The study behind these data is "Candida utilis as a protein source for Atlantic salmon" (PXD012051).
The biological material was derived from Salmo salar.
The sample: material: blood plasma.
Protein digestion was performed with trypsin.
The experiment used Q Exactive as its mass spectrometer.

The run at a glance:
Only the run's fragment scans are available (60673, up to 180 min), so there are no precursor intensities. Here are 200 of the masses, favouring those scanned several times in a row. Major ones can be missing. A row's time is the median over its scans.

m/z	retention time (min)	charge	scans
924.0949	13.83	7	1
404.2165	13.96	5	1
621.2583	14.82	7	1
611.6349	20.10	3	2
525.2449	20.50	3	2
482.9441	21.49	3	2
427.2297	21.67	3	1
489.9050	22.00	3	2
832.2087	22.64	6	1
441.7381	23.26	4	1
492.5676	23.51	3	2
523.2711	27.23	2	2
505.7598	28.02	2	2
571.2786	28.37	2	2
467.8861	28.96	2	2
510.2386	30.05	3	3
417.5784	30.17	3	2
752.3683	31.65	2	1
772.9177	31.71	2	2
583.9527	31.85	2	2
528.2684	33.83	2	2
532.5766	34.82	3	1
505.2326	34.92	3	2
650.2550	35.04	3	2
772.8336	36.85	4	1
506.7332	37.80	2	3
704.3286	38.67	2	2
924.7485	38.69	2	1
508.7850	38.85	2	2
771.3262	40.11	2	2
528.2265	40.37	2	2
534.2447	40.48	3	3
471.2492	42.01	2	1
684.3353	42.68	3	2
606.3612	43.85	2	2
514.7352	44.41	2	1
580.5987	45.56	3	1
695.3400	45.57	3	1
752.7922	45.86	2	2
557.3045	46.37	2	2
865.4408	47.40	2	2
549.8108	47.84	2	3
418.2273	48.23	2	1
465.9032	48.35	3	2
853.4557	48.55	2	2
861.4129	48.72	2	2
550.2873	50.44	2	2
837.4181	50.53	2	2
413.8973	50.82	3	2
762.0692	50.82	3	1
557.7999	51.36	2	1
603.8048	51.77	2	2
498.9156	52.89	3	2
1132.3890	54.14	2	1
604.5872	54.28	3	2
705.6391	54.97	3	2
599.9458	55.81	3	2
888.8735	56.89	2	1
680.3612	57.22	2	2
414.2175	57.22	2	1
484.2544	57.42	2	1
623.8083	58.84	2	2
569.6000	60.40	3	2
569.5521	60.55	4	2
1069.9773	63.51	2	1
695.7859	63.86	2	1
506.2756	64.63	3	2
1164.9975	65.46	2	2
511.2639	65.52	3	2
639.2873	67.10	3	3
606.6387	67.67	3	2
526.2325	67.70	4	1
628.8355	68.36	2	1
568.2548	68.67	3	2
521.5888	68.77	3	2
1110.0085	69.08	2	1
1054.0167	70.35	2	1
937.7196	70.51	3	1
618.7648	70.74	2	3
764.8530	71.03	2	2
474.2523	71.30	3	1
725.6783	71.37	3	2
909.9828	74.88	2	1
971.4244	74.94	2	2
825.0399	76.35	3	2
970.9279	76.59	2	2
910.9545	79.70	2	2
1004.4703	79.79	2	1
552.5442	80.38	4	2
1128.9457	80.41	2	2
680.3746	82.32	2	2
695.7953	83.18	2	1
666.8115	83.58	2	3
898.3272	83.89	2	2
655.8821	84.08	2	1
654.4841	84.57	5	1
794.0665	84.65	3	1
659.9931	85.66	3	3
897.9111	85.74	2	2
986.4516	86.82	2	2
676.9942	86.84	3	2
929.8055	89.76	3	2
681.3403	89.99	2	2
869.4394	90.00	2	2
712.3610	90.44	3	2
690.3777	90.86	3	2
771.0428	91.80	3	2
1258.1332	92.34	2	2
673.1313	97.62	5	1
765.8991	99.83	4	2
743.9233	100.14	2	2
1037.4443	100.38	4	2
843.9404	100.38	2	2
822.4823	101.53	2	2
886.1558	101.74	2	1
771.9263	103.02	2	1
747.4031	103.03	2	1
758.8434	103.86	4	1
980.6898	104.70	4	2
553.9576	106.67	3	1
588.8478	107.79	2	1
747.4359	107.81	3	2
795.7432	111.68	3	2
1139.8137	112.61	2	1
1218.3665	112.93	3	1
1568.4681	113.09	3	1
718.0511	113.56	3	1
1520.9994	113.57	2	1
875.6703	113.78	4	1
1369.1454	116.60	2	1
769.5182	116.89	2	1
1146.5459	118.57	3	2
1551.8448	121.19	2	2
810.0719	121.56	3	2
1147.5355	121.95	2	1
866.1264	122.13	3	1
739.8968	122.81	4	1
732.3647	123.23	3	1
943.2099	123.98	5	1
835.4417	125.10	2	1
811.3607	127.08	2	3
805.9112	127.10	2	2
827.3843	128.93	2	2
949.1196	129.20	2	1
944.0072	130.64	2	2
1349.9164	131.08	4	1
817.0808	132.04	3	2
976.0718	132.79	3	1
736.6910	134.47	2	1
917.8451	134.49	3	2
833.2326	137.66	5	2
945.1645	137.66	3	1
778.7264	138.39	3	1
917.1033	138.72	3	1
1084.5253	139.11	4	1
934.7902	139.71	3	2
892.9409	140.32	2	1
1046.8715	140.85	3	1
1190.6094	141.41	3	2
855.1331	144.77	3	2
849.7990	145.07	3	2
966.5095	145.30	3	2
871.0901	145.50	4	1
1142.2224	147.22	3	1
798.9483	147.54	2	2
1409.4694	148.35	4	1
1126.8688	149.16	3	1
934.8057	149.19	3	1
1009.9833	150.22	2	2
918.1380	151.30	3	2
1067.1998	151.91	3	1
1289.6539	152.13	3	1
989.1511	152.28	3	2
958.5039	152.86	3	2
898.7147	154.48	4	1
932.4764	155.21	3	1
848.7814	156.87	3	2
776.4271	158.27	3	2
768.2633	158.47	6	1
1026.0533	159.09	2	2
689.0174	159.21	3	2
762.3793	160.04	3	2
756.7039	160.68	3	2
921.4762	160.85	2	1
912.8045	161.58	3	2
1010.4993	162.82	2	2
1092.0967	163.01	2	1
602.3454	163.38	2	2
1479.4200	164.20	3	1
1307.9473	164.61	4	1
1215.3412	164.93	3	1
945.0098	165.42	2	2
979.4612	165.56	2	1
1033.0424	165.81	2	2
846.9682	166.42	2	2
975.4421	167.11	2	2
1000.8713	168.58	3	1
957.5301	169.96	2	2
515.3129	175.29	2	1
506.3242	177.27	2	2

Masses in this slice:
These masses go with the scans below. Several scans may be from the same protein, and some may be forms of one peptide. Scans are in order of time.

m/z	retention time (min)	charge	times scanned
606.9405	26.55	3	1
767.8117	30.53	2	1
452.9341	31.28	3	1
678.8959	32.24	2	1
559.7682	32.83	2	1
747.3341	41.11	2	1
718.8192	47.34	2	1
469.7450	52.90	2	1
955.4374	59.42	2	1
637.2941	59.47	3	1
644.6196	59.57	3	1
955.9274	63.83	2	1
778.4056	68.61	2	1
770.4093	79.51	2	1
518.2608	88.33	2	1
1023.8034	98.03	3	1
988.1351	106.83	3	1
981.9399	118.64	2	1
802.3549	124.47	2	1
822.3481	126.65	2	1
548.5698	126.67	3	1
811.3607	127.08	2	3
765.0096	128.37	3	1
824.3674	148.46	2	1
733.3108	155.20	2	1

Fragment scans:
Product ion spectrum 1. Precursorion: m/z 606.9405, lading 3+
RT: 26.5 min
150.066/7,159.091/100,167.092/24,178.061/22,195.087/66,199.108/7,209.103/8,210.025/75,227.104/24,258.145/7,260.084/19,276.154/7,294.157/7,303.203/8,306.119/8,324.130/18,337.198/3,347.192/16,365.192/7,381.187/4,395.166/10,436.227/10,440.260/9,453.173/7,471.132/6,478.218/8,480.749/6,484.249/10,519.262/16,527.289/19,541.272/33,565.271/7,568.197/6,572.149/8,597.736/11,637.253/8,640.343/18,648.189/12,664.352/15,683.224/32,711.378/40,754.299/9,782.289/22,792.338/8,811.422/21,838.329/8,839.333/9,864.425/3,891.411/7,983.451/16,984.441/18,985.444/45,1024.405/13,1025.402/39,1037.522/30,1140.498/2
Top candidate: GHEEDDVPEFHSHGVK
Confidence: 99%
Assigned peaks: 195.087: b2, 683.224: b6, 1037.522: y9, 167.092: a2, 782.289: b7, 811.422: y7, 527.289: y5, 324.130: b3, 519.262: y9^2, 664.352: y6, 440.260: y4, 754.299: a7, 303.203: y3, 306.119: b3-H2O, 294.157: int HGV, 453.173: b4, 568.197: b5, 381.187: int SHGV

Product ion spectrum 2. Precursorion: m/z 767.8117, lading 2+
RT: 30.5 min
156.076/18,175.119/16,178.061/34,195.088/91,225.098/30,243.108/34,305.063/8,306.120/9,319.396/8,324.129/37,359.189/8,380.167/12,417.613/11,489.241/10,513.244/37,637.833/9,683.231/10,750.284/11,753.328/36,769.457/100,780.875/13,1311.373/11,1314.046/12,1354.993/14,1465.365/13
Relative to scan 1, the neutral mass is about 284.19 Da lighter. Recurring here: that scan's b2, b3 and b6. Shifted by that mass: that scan's y6 to 380.167 (y3 here), y9 to 753.328 (y6 here).
Top candidate: GHEEDDVPEFHSH
Confidence: 99%
Assigned peaks: 195.088: b2, 324.129: b3, 753.328: y6, 243.108: y2, 225.098: y2-H2O, 156.076: y1, 380.167: y3, 683.231: b6, 306.120: b3-H2O

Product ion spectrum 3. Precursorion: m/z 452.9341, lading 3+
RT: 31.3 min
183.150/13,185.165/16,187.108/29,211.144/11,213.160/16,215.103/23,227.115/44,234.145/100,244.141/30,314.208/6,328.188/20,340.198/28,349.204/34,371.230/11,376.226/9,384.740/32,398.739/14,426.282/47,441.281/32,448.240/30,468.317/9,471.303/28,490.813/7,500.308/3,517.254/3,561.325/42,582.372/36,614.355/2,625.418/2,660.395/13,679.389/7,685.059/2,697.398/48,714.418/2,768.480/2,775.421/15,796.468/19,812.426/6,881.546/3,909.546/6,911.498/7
Top candidate: SRPLKDVLVDSK
Confidence: 99%
Assigned peaks: 234.145: y2, 697.398: b6, 227.115: b2-NH3, 561.325: y5, 582.372: b5, 349.204: b6^2, 244.141: b2, 448.240: y4, 187.108: int DV-CO, 340.198: b6-H2O^2, 215.103: int DV, 328.188: int DVL, 796.468: b7, 185.165: int VL-CO, 213.160: int VL, 775.421: y7, 398.739: b7^2, 183.150: int PL-CO, 660.395: y6, 211.144: int PL, 679.389: b6-H2O, 909.546: b8

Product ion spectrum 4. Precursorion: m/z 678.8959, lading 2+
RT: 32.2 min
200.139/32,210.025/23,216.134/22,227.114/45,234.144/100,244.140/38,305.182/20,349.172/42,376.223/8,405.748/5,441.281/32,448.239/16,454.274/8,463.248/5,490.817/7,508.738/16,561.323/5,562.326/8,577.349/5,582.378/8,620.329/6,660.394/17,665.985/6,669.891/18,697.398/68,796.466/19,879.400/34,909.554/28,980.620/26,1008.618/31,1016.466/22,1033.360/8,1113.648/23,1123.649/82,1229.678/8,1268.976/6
Same neutral mass as scan 3, in a different charge state. Recurring here: that scan's b2, b6, b7, b8, y2, y4, y5 and y6.
Top candidate: SRPLKDVLVDSK
Confidence: 99%
Assigned peaks: 234.144: y2, 1123.649: b10, 697.398: b6, 227.114: b2-NH3, 349.172: y3, 244.140: b2, 1008.618: b9, 909.554: b8, 980.620: a9, 1113.648: y10, 216.134: y2-H2O, 796.466: b7, 669.891: prec-H2O^2, 660.394: y6, 448.239: y4, 562.326: b10^2, 454.274: b4, 561.323: y5

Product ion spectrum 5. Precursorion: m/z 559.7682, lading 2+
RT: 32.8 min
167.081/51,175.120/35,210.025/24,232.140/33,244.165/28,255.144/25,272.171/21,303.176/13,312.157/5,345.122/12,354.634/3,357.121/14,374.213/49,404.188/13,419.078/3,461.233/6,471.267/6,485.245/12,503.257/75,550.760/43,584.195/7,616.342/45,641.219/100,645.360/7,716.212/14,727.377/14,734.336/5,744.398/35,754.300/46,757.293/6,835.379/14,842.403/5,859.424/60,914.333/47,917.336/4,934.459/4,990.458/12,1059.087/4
Top candidate: QMDQLEAQR
Confidence: 99%
Assigned peaks: 503.257: y4, 859.424: y7, 374.213: y3, 616.342: y5, 550.760: prec-H2O^2, 744.398: y6, 175.120: y1, 727.377: y6-NH3, 357.121: b3-H2O, 303.176: y2, 485.245: y4-H2O, 990.458: y8, 842.403: y7-NH3

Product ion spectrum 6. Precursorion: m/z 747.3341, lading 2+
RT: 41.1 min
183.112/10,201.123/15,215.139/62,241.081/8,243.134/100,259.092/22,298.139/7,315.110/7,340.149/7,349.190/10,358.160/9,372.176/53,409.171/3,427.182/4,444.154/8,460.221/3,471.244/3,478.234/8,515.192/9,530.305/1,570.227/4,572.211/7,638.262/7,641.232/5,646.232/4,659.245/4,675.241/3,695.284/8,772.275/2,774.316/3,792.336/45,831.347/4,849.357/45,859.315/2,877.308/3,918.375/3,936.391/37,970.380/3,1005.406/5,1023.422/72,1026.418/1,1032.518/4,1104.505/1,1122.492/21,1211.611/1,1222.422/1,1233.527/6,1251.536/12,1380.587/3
Top candidate: IEEVSSGPGC[+57.0215]EAMK
Confidence: 99%
Assigned peaks: 243.134: b2, 1023.422: y10, 215.139: a2, 372.176: b3, 792.336: y7, 849.357: y8, 936.391: y9, 259.092: int EE, 1122.492: y11, 1251.536: y12, 349.190: y3, 358.160: int EEV, 515.192: int PGC[+57.0215]EA, 241.081: int EE-H2O, 444.154: int PGC[+57.0215]E, 695.284: y6, 478.234: y4, 638.262: y5, 340.149: int EEV-H2O, 315.110: int PGC[+57.0215], 1233.527: y12-H2O, 1005.406: y10-H2O, 646.232: int PGC[+57.0215]EAM, 831.347: y8-H2O, 1380.587: y13, 471.244: b4, 460.221: y4-H2O, 918.375: y9-H2O

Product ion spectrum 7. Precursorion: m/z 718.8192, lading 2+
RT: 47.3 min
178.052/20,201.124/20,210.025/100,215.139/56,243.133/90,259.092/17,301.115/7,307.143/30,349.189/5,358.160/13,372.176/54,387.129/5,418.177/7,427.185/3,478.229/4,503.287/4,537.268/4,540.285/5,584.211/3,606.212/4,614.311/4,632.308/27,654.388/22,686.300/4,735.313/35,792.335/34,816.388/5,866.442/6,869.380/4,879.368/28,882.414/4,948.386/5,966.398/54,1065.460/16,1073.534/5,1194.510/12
Relative to scan 6, this peptide measures about 57.03 Da lighter. The peaks in common include that scan's b2, b3, y3 and y4. Moved by the same mass: scan 6's y7 to 735.313, y8 to 792.335, y9 to 879.368, y10 to 966.398, y11 to 1065.460.
Top candidate: IEEVSSGPGCEAMK
Confidence: 99%
Assigned peaks: 243.133: b2, 215.139: a2, 372.176: b3, 966.398: y10, 735.313: y7, 792.335: y8, 879.368: y9, 259.092: int EE, 1065.460: y11, 358.160: int EEV, 1194.510: y12, 387.129: int PGCE, 349.189: y3, 948.386: y10-H2O, 478.229: y4

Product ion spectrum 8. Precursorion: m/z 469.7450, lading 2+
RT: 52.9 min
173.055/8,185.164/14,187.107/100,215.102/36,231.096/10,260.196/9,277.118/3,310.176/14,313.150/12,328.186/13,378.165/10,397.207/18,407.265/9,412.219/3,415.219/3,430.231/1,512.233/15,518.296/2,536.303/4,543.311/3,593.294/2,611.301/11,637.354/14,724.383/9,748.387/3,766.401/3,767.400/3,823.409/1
Top candidate: DVLVDSKY
Confidence: 99%
Assigned peaks: 187.107: a2, 215.102: b2, 397.207: y3, 512.233: y4, 310.176: y2, 328.186: b3, 611.301: y5, 724.383: y6, 415.219: int LVDS, 593.294: y5-H2O, 430.231: int VDSK

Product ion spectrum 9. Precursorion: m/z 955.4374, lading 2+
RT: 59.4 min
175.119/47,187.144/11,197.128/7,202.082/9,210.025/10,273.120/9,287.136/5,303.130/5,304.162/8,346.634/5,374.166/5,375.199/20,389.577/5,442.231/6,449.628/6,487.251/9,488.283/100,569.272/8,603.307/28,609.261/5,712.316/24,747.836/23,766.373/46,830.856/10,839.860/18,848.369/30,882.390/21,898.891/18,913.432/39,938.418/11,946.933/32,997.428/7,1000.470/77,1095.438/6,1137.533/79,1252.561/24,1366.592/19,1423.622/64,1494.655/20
Top candidate: LTSNAGNDHSFYDLAER
Confidence: 99%
Assigned peaks: 488.283: y4, 1137.533: y9, 1000.470: y8, 1423.622: y12, 175.119: y1, 766.373: y6, 913.432: y7, 946.933: prec-NH3^2, 848.369: y15^2, 603.307: y5, 712.316: y12^2, 1252.561: y10, 747.836: y13^2, 1494.655: y13, 375.199: y3, 1366.592: y11, 898.891: y16^2, 839.860: y15-NH3^2, 187.144: a2, 487.251: b5, 202.082: int SN, 273.120: int SNA, 569.272: y9^2, 304.162: y2, 997.428: b10, 197.128: b2-H2O, 374.166: int TSNA, 303.130: int TSN, 287.136: y2-NH3

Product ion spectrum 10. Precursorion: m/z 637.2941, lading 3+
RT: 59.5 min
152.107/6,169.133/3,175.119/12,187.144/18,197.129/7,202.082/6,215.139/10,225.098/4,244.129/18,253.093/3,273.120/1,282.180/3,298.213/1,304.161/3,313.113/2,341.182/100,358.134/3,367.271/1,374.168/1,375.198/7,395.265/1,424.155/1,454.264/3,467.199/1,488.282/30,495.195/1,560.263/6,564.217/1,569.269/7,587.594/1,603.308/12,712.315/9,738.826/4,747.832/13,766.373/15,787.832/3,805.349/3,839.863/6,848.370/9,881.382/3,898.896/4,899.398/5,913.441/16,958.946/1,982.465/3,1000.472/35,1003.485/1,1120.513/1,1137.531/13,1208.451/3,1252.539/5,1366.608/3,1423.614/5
The same neutral mass as scan 9, at another charge and at about the same time. Shared peaks include that scan's y9, y9^2, y11, y12, y12^2, y13^2, y15^2 and y16^2.
Top candidate: LTSNAGNDHSFYDLAER
Confidence: 99%
Assigned peaks: 1000.472: y8, 488.282: y4, 187.144: a2, 913.441: y7, 766.373: y6, 747.832: y13^2, 1137.531: y9, 603.308: y5, 175.119: y1, 215.139: b2, 848.370: y15^2, 712.315: y12^2, 197.129: b2-H2O, 375.198: y3, 569.269: y9^2, 560.263: y9-H2O^2, 839.863: y15-NH3^2, 202.082: int SN, 899.398: y16^2 iso1, 1423.614: y12, 738.826: y13-H2O^2, 225.098: int HS, 898.896: y16^2, 304.161: y2, 1366.608: y11, 982.465: y8-H2O, 253.093: int DH, 358.134: int AGND, 273.120: int SNA, 1120.513: y9-NH3, 374.168: int TSNA, 424.155: int GNDH

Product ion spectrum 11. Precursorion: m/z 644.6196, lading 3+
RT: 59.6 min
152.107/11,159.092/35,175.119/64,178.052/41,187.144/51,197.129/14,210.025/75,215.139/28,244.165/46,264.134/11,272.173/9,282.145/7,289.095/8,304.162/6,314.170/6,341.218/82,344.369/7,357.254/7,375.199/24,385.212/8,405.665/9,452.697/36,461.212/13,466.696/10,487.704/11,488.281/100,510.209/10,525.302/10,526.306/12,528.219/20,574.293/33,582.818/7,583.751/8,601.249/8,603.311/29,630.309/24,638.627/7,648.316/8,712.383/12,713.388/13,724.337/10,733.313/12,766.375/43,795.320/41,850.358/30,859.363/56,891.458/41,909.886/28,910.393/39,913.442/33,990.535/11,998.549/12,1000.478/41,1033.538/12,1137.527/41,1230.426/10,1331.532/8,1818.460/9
Relative to scan 10, the neutral mass is about 21.98 Da heavier. Shared peaks include scan 10's y2, y3, y4, y5, y6, y7, y8 and y9. Moved by the same mass, divided by the ion's charge: scan 10's y15^2 to 859.363, y16^2 to 909.886.
Top candidate: LTSNAGNDHSFYDLAER + a sodium ion in place of a proton (+21.982 Da) (site open)
Confidence: 90%
Assigned peaks: 488.281: y4, 175.119: y1, 859.363: y15^2, 187.144: a2, 766.375: y6, 1000.478: y8, 1137.527: y9, 795.320: b8, 910.393: y16^2 iso1, 913.442: y7, 850.358: y15-H2O^2, 603.311: y5, 909.886: y16^2, 215.139: b2, 375.199: y3, 197.129: b2-H2O, 466.696: b9^2, 510.209: b10^2, 583.751: b11^2, 638.627: prec-H2O^3, 304.162: y2, 314.170: int LAE

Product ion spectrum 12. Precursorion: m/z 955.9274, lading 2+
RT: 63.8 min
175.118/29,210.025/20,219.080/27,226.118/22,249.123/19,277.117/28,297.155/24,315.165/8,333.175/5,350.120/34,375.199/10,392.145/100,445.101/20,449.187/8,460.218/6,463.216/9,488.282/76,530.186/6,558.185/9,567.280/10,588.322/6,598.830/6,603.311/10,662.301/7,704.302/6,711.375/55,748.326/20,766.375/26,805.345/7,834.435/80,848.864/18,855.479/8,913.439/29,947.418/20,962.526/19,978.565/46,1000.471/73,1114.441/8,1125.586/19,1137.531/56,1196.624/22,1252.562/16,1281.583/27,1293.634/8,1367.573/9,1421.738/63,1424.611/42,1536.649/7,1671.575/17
Against scan 10, this peptide measures about 0.98 Da heavier. The peaks in common include scan 10's y1, y3, y4, y5, y6, y7, y8 and y9. Shifted by that mass, divided by the ion's charge: scan 10's y11 to 1367.573, y12 to 1424.611, y13^2 to 748.326, y15^2 to 848.864.
Top candidate: LTSNAGN[+0.9840]DHSFYDLAER
Confidence: 98%
Assigned peaks: 488.282: y4, 1000.471: y8, 1137.531: y9, 1424.611: y12, 175.118: y1, 913.439: y7, 766.375: y6, 748.326: y13^2, 947.418: prec-NH3^2, 848.864: y15^2, 1252.562: y10, 375.199: y3, 603.311: y5, 463.216: int YDLA, 1367.573: y11, 1536.649: b14, 805.345: y14^2, 704.302: y12-NH3^2

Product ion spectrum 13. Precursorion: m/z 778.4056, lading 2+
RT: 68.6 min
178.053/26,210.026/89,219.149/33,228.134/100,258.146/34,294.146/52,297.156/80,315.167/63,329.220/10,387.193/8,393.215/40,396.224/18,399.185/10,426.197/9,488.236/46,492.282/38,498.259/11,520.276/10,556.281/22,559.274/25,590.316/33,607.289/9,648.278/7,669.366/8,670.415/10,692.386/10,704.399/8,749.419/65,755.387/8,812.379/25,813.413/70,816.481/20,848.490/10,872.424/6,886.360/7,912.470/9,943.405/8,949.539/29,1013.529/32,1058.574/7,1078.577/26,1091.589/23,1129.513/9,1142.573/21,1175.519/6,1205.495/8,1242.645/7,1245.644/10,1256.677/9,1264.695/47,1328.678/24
Top candidate: VQSVETVGSLYVM[+15.9949]K
Confidence: 99%
Assigned peaks: 228.134: b2, 297.156: b3-H2O, 813.413: y7, 749.419: y7-CH4SO, 315.167: b3, 294.146: y2, 393.215: y3, 492.282: y4-CH4SO, 258.146: int TVG, 1013.529: y9, 949.539: y9-CH4SO, 1078.577: y10-CH4SO, 1328.678: y12, 556.281: y4, 1142.573: y10, 396.224: b4-H2O, 498.259: y9-H2O^2, 329.220: y3-CH4SO, 848.490: y8-CH4SO, 1245.644: b12-NH3, 912.470: y8, 669.366: y5

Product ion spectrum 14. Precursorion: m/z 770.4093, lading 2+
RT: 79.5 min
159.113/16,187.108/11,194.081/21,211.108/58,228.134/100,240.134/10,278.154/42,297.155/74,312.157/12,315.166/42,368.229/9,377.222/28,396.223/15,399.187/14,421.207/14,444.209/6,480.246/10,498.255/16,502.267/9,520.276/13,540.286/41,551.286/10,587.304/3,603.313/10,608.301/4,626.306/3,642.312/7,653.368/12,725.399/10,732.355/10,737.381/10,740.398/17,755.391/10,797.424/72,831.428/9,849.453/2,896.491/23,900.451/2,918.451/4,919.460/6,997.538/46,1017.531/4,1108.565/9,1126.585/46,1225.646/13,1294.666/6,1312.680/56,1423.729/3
Against scan 13, the neutral mass is about 15.99 Da lighter. Shared peaks include that scan's b2 and b3. Moved by the same mass: that scan's y2 to 278.154, y3 to 377.222, y4 to 540.286, y5 to 653.368, y7 to 797.424.
Top candidate: VQSVETVGSLYVMK
Confidence: 99%
Assigned peaks: 228.134: b2, 297.155: b3-H2O, 797.424: y7, 211.108: b2-NH3, 1312.680: y12, 1126.585: y10, 997.538: y9, 315.166: b3, 278.154: y2, 540.286: y4, 377.222: y3, 896.491: y8, 740.398: y6, 159.113: int SV-CO, 396.223: b4-H2O, 421.207: int GSLY, 1225.646: y11, 653.368: y5, 187.108: int SV, 1108.565: y10-H2O, 444.209: int QSVE, 1294.666: y12-H2O, 1423.729: y13-NH3

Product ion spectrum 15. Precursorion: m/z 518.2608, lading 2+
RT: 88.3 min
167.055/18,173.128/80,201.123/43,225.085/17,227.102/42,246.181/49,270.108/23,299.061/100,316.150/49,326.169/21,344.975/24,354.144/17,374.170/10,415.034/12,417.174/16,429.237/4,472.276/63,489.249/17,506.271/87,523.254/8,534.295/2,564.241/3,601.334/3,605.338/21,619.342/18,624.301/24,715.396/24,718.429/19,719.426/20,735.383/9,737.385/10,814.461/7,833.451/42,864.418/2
Top candidate: [+26.0157]-QDFFPEVK
Confidence: 90%
Assigned peaks: 472.276: y4, 246.181: y2, 270.108: b2, 619.342: y5, 417.174: b3, 564.241: b4, 601.334: y5-H2O, 864.418: y7-NH3

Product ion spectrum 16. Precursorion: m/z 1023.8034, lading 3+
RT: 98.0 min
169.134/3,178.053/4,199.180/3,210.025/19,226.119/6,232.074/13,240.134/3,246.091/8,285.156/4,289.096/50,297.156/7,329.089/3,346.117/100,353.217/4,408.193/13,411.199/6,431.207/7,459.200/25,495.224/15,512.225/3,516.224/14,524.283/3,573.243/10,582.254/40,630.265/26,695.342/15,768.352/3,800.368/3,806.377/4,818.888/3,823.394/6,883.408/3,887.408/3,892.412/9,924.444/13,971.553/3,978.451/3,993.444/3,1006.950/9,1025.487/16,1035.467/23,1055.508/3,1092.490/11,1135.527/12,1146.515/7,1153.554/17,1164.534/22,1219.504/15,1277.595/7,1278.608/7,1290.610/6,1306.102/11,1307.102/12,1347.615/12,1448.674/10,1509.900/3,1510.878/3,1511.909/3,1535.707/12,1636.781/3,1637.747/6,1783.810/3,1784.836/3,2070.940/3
Top candidate: [+43.0058]-GMGGLGGGLGSLGGGDFTSTGHQTTQISSC[+57.0215]TK
Confidence: 90%
Assigned peaks: 346.117: b4, 289.096: b3, 582.254: y5, 630.265: b8, 459.200: b5, 1035.467: y20^2, 1153.554: y10, 1025.487: y9, 495.224: y4, 695.342: y6, 516.224: b6, 924.444: y8, 408.193: y3, 232.074: b2, 1347.615: y12, 1135.527: y22^2, 1535.707: y14, 1306.102: y27^2, 573.243: b7, 1448.674: y13, 1006.950: y19^2, 892.412: y16^2, 246.091: int MGG, 431.207: a5, 1277.595: y26^2, 823.394: y7, 1290.610: y11, 285.156: int GGLG, 806.377: y7-NH3, 978.451: y18^2, 768.352: y14^2, 818.888: y15^2, 883.408: y16-H2O^2, 887.408: b11, 800.368: b10, 1636.781: y15, 1783.810: y16

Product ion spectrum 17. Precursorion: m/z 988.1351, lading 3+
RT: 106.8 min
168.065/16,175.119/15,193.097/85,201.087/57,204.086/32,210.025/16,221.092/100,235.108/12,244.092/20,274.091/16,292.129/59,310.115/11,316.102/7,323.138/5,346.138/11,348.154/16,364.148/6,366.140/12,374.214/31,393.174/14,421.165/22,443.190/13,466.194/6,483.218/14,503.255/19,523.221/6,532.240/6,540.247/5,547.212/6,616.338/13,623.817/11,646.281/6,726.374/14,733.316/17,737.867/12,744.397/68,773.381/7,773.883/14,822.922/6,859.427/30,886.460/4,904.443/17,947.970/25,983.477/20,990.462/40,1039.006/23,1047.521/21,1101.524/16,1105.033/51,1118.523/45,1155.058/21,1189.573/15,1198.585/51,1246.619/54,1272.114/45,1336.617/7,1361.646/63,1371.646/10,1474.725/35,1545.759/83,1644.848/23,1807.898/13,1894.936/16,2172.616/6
Against scan 5, the neutral mass is about 1843.86 Da heavier. The peaks in common include that scan's y1, y3, y4, y5, y6, y7 and y8.
Top candidate: GYAEFSVDQASYVALDKQMDQLEAQR
Confidence: 99%
Assigned peaks: 221.092: b2, 193.097: a2, 1545.759: y13, 744.397: y6, 1361.646: y11, 292.129: b3, 201.087: int AE, 1246.619: y10, 1105.033: y19^2, 1118.523: y9, 990.462: y8, 1474.725: y12, 374.214: y3, 859.427: y7, 947.970: y16^2, 1644.848: y14, 1039.006: y18-NH3^2, 421.165: b4, 1047.521: y18^2, 983.477: y17^2, 244.092: int DQ, 503.255: y4, 904.443: y15^2, 348.154: int AEF, 1894.936: y16, 1189.573: y21-NH3^2, 175.119: y1, 393.174: a4, 1807.898: y15, 616.338: y5, 235.108: int YA, 737.867: y12^2, 623.817: y10^2, 346.138: int YAE-H2O, 1371.646: y24^2, 773.381: y13^2, 364.148: int YAE, 822.922: y14^2

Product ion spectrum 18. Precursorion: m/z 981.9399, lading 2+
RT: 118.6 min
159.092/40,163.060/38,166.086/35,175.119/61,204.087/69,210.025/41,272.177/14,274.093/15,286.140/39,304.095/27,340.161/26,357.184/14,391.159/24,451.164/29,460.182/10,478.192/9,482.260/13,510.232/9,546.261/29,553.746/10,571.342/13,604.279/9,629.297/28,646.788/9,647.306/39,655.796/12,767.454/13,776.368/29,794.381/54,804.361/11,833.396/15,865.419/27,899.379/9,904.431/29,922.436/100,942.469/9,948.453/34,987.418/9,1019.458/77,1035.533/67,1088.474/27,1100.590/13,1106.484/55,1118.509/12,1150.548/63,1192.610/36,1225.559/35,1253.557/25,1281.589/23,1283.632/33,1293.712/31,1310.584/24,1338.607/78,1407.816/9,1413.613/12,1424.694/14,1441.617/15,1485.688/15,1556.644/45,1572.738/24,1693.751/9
Top candidate: TGGAADRFGADSFGMDLGAF
Confidence: 99%
Assigned peaks: 1019.458: b11, 1106.484: b12, 1556.644: b16, 286.140: int DLG, 166.086: y1, 1225.559: a13, 451.164: int FGMD, 904.431: b10, 776.368: b8, 629.297: b7, 1088.474: b12-H2O, 304.095: int GMD, 340.161: b5-H2O, 1253.557: b13, 391.159: int FGAD, 1310.584: b14, 1441.617: b15, 833.396: b9, 655.796: b14^2, 1413.613: a15, 553.746: b12^2, 510.232: b11^2, 646.788: b14-H2O^2

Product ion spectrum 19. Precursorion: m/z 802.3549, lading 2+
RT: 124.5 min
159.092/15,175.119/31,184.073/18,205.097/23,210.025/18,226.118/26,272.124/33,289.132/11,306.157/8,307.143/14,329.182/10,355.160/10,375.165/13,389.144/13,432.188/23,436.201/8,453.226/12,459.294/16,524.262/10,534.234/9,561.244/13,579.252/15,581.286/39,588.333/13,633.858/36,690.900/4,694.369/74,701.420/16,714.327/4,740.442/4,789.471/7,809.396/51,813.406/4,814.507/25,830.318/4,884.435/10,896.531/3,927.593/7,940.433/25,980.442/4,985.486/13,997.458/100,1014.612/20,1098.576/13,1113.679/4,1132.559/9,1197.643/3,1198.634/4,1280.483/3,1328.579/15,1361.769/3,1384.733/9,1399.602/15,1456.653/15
Top candidate: FGAD[-18.0106]SFGMDLGAFMR
Confidence: 75%
Runners-up: FGADS[-18.0106]FGMDLGAFMR (prob. 10%)
The peaks do not settle the modification site.
Assigned peaks (best match): 997.458: y9, 694.369: y6, 809.396: y7, 581.286: y5, 175.119: y1, 940.433: y8, 205.097: b2, 1456.653: y14, 1328.579: y12, 1399.602: y13, 389.144: int D[-18.0106]SFG, 453.226: y3, 289.132: y2-NH3, 524.262: y4, 306.157: y2, 436.201: y3-NH3, 980.442: y9-NH3

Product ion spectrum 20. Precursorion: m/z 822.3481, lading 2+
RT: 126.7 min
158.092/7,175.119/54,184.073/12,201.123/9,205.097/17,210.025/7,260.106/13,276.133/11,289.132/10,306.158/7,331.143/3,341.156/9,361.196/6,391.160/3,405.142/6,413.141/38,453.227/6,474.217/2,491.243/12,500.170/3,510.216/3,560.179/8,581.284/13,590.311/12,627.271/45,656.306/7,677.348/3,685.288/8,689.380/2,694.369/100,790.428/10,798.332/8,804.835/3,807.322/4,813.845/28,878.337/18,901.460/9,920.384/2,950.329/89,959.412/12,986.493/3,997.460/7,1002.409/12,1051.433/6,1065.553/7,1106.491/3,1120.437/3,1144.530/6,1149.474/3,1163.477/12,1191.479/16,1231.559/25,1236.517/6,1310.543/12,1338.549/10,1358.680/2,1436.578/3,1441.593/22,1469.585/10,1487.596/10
Top candidate: FGADSFGMDLGAFMR with a sodium ion in place of a proton (+21.982 Da); the site is not settled
Confidence: 90%
Assigned peaks: 694.369: y6, 950.329: b9, 175.119: y1, 413.141: b4, 813.845: prec-NH3^2, 1231.559: y11, 1441.593: a14, 205.097: b2, 1191.479: b12, 581.284: y5, 1310.543: a13, 1163.477: a12, 276.133: b3, 1469.585: b14, 289.132: y2-NH3, 1338.549: b13, 158.092: y1-NH3, 306.158: y2, 997.460: y9, 1144.530: y10, 453.227: y3, 1120.437: b11, 677.348: y6-NH3, 500.170: b5

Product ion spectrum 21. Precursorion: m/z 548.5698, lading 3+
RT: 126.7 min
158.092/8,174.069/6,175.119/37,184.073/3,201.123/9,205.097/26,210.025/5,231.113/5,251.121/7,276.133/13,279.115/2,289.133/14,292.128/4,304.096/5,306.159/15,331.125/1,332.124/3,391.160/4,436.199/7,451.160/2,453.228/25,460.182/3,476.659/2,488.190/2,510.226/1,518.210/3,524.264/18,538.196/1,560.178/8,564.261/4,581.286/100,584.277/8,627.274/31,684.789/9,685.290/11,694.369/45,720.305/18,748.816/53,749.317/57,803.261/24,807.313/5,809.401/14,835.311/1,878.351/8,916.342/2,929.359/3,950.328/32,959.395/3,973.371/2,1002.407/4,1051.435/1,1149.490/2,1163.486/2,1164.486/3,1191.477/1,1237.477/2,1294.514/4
Top candidate: no reliable match

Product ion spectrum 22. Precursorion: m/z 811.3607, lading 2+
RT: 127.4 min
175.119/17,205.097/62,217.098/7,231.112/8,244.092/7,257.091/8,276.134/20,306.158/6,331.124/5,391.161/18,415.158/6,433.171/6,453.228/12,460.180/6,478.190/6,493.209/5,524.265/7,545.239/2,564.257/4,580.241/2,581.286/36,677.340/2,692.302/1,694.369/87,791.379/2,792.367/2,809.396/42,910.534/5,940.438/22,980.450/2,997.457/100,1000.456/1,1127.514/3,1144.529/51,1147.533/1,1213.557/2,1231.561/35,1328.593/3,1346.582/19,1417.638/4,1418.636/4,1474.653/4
Against scan 20, this peptide measures about 21.97 Da lighter. Recurring here: scan 20's y1, y2, y3, y5, y6, y9, y10 and y11. Moved by the same mass: scan 20's b4 to 391.161, b5 to 478.190.
Top candidate: FGADSFGMDLGAFMR
Confidence: 99%
Assigned peaks: 997.457: y9, 694.369: y6, 205.097: b2, 1144.529: y10, 809.396: y7, 581.286: y5, 1231.561: y11, 940.438: y8, 276.134: b3, 1346.582: y12, 391.161: b4, 175.119: y1, 453.228: y3, 524.265: y4, 244.092: int GAD, 460.180: b5-H2O, 478.190: b5, 306.158: y2, 331.124: int GADS, 1474.653: y14, 564.257: y5-NH3, 1213.557: y11-H2O, 792.367: y7-NH3, 791.379: y7-H2O, 677.340: y6-NH3

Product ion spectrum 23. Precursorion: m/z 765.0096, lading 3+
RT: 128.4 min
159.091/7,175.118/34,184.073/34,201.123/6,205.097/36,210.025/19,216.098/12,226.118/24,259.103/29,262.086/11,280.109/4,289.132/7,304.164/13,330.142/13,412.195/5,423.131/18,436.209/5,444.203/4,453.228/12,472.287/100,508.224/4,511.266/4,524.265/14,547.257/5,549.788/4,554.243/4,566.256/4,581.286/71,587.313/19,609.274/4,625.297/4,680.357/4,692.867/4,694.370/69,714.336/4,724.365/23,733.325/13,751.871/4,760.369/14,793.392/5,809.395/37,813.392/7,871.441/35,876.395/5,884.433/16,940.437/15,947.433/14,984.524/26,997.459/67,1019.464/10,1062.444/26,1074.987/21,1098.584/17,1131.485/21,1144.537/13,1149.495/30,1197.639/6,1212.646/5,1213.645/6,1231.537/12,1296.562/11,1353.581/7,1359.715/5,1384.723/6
Relative to scan 22, this peptide measures about 671.30 Da heavier. The peaks in common include that scan's y3, y4, y5, y6, y7, y8, y9 and y10. Shifted by that mass: scan 22's b2 to 876.395 (b9 here), b3 to 947.433 (b10 here), b5 to 1149.495 (b12 here).
Top candidate: [+43.0058]-TGGAADRFGADSFGMDLGAFMR
Confidence: 90%
Assigned peaks: 581.286: y5, 694.370: y6, 997.459: y9, 809.395: y7, 205.097: int FG, 184.073: b2-H2O, 175.118: y1, 1149.495: b12, 259.103: b3, 1131.485: b12-H2O, 1074.987: y21^2, 940.437: y8, 524.265: y4, 947.433: b10, 1144.537: y10, 330.142: b4, 453.228: y3, 1296.562: b13, 289.132: y2-NH3, 1353.581: b14, 876.395: b9

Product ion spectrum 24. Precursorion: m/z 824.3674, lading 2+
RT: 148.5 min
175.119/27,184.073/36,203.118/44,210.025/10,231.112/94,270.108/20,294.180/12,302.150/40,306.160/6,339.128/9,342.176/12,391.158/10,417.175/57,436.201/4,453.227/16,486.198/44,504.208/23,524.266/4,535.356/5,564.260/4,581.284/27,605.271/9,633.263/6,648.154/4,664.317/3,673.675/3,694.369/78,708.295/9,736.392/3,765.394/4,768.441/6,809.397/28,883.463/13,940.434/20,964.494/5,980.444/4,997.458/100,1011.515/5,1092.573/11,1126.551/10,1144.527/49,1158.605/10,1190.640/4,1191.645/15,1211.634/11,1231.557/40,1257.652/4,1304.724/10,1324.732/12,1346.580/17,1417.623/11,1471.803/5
Compared with scan 22, the neutral mass is about 26.01 Da heavier. Recurring here: scan 22's y5, y6, y7, y8, y9, y10, y11 and y12. Moved by the same mass: that scan's b2 to 231.112, b3 to 302.150, b4 to 417.175, b5 to 504.208.
Top candidate: [+26.0157]-FGADSFGMDLGAFMR
Confidence: 90%
Assigned peaks: 997.458: y9, 231.112: b2, 694.369: y6, 417.175: b4, 1144.527: y10, 486.198: b5-H2O, 203.118: a2, 302.150: b3, 1231.557: y11, 809.397: y7, 581.284: y5, 175.119: y1, 504.208: b5, 940.434: y8, 1346.580: y12, 453.227: y3, 1417.623: y13, 708.295: b7, 633.263: b6-H2O, 306.160: y2, 524.266: y4, 436.201: y3-NH3, 564.260: y5-NH3

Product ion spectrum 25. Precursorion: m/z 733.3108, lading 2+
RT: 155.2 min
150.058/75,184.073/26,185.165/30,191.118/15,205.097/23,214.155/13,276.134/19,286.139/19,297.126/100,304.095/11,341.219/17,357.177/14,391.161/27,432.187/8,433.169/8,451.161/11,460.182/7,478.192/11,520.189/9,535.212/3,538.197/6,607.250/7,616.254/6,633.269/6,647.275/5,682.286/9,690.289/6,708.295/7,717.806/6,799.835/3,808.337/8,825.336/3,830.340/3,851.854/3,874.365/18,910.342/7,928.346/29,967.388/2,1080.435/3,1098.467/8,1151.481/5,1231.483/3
Compared with scan 22, the neutral mass is about 156.10 Da lighter. Shared peaks include that scan's b2, b3, b4 and b5. Shifted by that mass: that scan's y2 to 150.058 (y1 here), y3 to 297.126 (y2 here).
Top candidate: FGADSFGMDLGAFM
Confidence: 99%
Assigned peaks: 297.126: y2, 150.058: y1, 928.346: b9, 391.161: b4, 205.097: b2, 276.134: b3, 286.139: int DLG, 357.177: int DLGA, 451.161: int FGMD, 478.192: b5, 304.095: int GMD, 682.286: b7, 460.182: b5-H2O, 607.250: b6-H2O, 910.342: b9-H2O, 1151.481: b12-H2O, 1080.435: b11-H2O

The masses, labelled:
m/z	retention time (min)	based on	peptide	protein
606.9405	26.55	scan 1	GHEEDDVPEFHSHGVK	Fibrinogen alpha chain (A0A1S3N9Y0)
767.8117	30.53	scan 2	GHEEDDVPEFHSH	Fibrinogen alpha chain (A0A1S3N9Y0)
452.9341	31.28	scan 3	SRPLKDVLVDSK	Fibrinogen alpha chain (A0A1S3N9Y0)
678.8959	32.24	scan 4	SRPLKDVLVDSK	Fibrinogen alpha chain (A0A1S3N9Y0)
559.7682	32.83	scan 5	QMDQLEAQR	Fibrinogen alpha chain (A0A1S3N9Y0)
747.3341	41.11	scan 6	IEEVSSGPGC[+57.0215]EAMK	Fibrinogen alpha chain (A0A1S3N9Y0)
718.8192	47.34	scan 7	IEEVSSGPGCEAMK	Fibrinogen alpha chain (A0A1S3N9Y0)
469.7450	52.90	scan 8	DVLVDSKY	Fibrinogen alpha chain (A0A1S3N9Y0)
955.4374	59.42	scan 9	LTSNAGNDHSFYDLAER	Fibrinogen alpha chain (A0A1S3N9Y0)
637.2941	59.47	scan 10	LTSNAGNDHSFYDLAER	Fibrinogen alpha chain (A0A1S3N9Y0)
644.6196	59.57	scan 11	LTSNAGNDHSFYDLAER with a sodium ion in place of a proton (+21.982 Da) (unlocalised)	Fibrinogen alpha chain (A0A1S3N9Y0)
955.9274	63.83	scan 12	LTSNAGN[+0.9840]DHSFYDLAER	Fibrinogen alpha chain (A0A1S3N9Y0)
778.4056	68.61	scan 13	VQSVETVGSLYVM[+15.9949]K	Fibrinogen alpha chain (A0A1S3N9Y0)
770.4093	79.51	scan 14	VQSVETVGSLYVMK	Fibrinogen alpha chain (A0A1S3N9Y0)
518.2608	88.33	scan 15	[+26.0157]-QDFFPEVK	Fibrinogen alpha chain (A0A1S3N9Y0)
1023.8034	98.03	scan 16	[+43.0058]-GMGGLGGGLGSLGGGDFTSTGHQTTQISSC[+57.0215]TK	Fibrinogen alpha chain (A0A1S3N9Y0)
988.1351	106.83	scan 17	GYAEFSVDQASYVALDKQMDQLEAQR	Fibrinogen alpha chain (A0A1S3N9Y0)
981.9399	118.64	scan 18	TGGAADRFGADSFGMDLGAF	Fibrinogen alpha chain (A0A1S3N9Y0)
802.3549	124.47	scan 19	FGAD[-18.0106]SFGMDLGAFMR (site uncertain)	Fibrinogen alpha chain (A0A1S3N9Y0)
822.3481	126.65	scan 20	FGADSFGMDLGAFMR, carrying a sodium ion in place of a proton (+21.982 Da) at an undetermined site	Fibrinogen alpha chain (A0A1S3N9Y0)
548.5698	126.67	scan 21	unlabelled	-
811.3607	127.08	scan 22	FGADSFGMDLGAFMR	Fibrinogen alpha chain (A0A1S3N9Y0)
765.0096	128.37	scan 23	[+43.0058]-TGGAADRFGADSFGMDLGAFMR	Fibrinogen alpha chain (A0A1S3N9Y0)
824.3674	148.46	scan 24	[+26.0157]-FGADSFGMDLGAFMR	Fibrinogen alpha chain (A0A1S3N9Y0)
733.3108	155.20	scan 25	FGADSFGMDLGAFM	Fibrinogen alpha chain (A0A1S3N9Y0)

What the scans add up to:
- Scans 1, 2, 3, 4, 5, 6, 7, 8, 9, 10, 11, 12, 13, 14, 15, 16, 17, 18, 19, 20, 22, 23, 24 and 25: 15 peptides of Fibrinogen alpha chain (LOC106578169, A0A1S3N9Y0). These scans cover residues 114-130, 183-235, 245-252, 337-368, 385-398 and 446-483 of its 503 residues.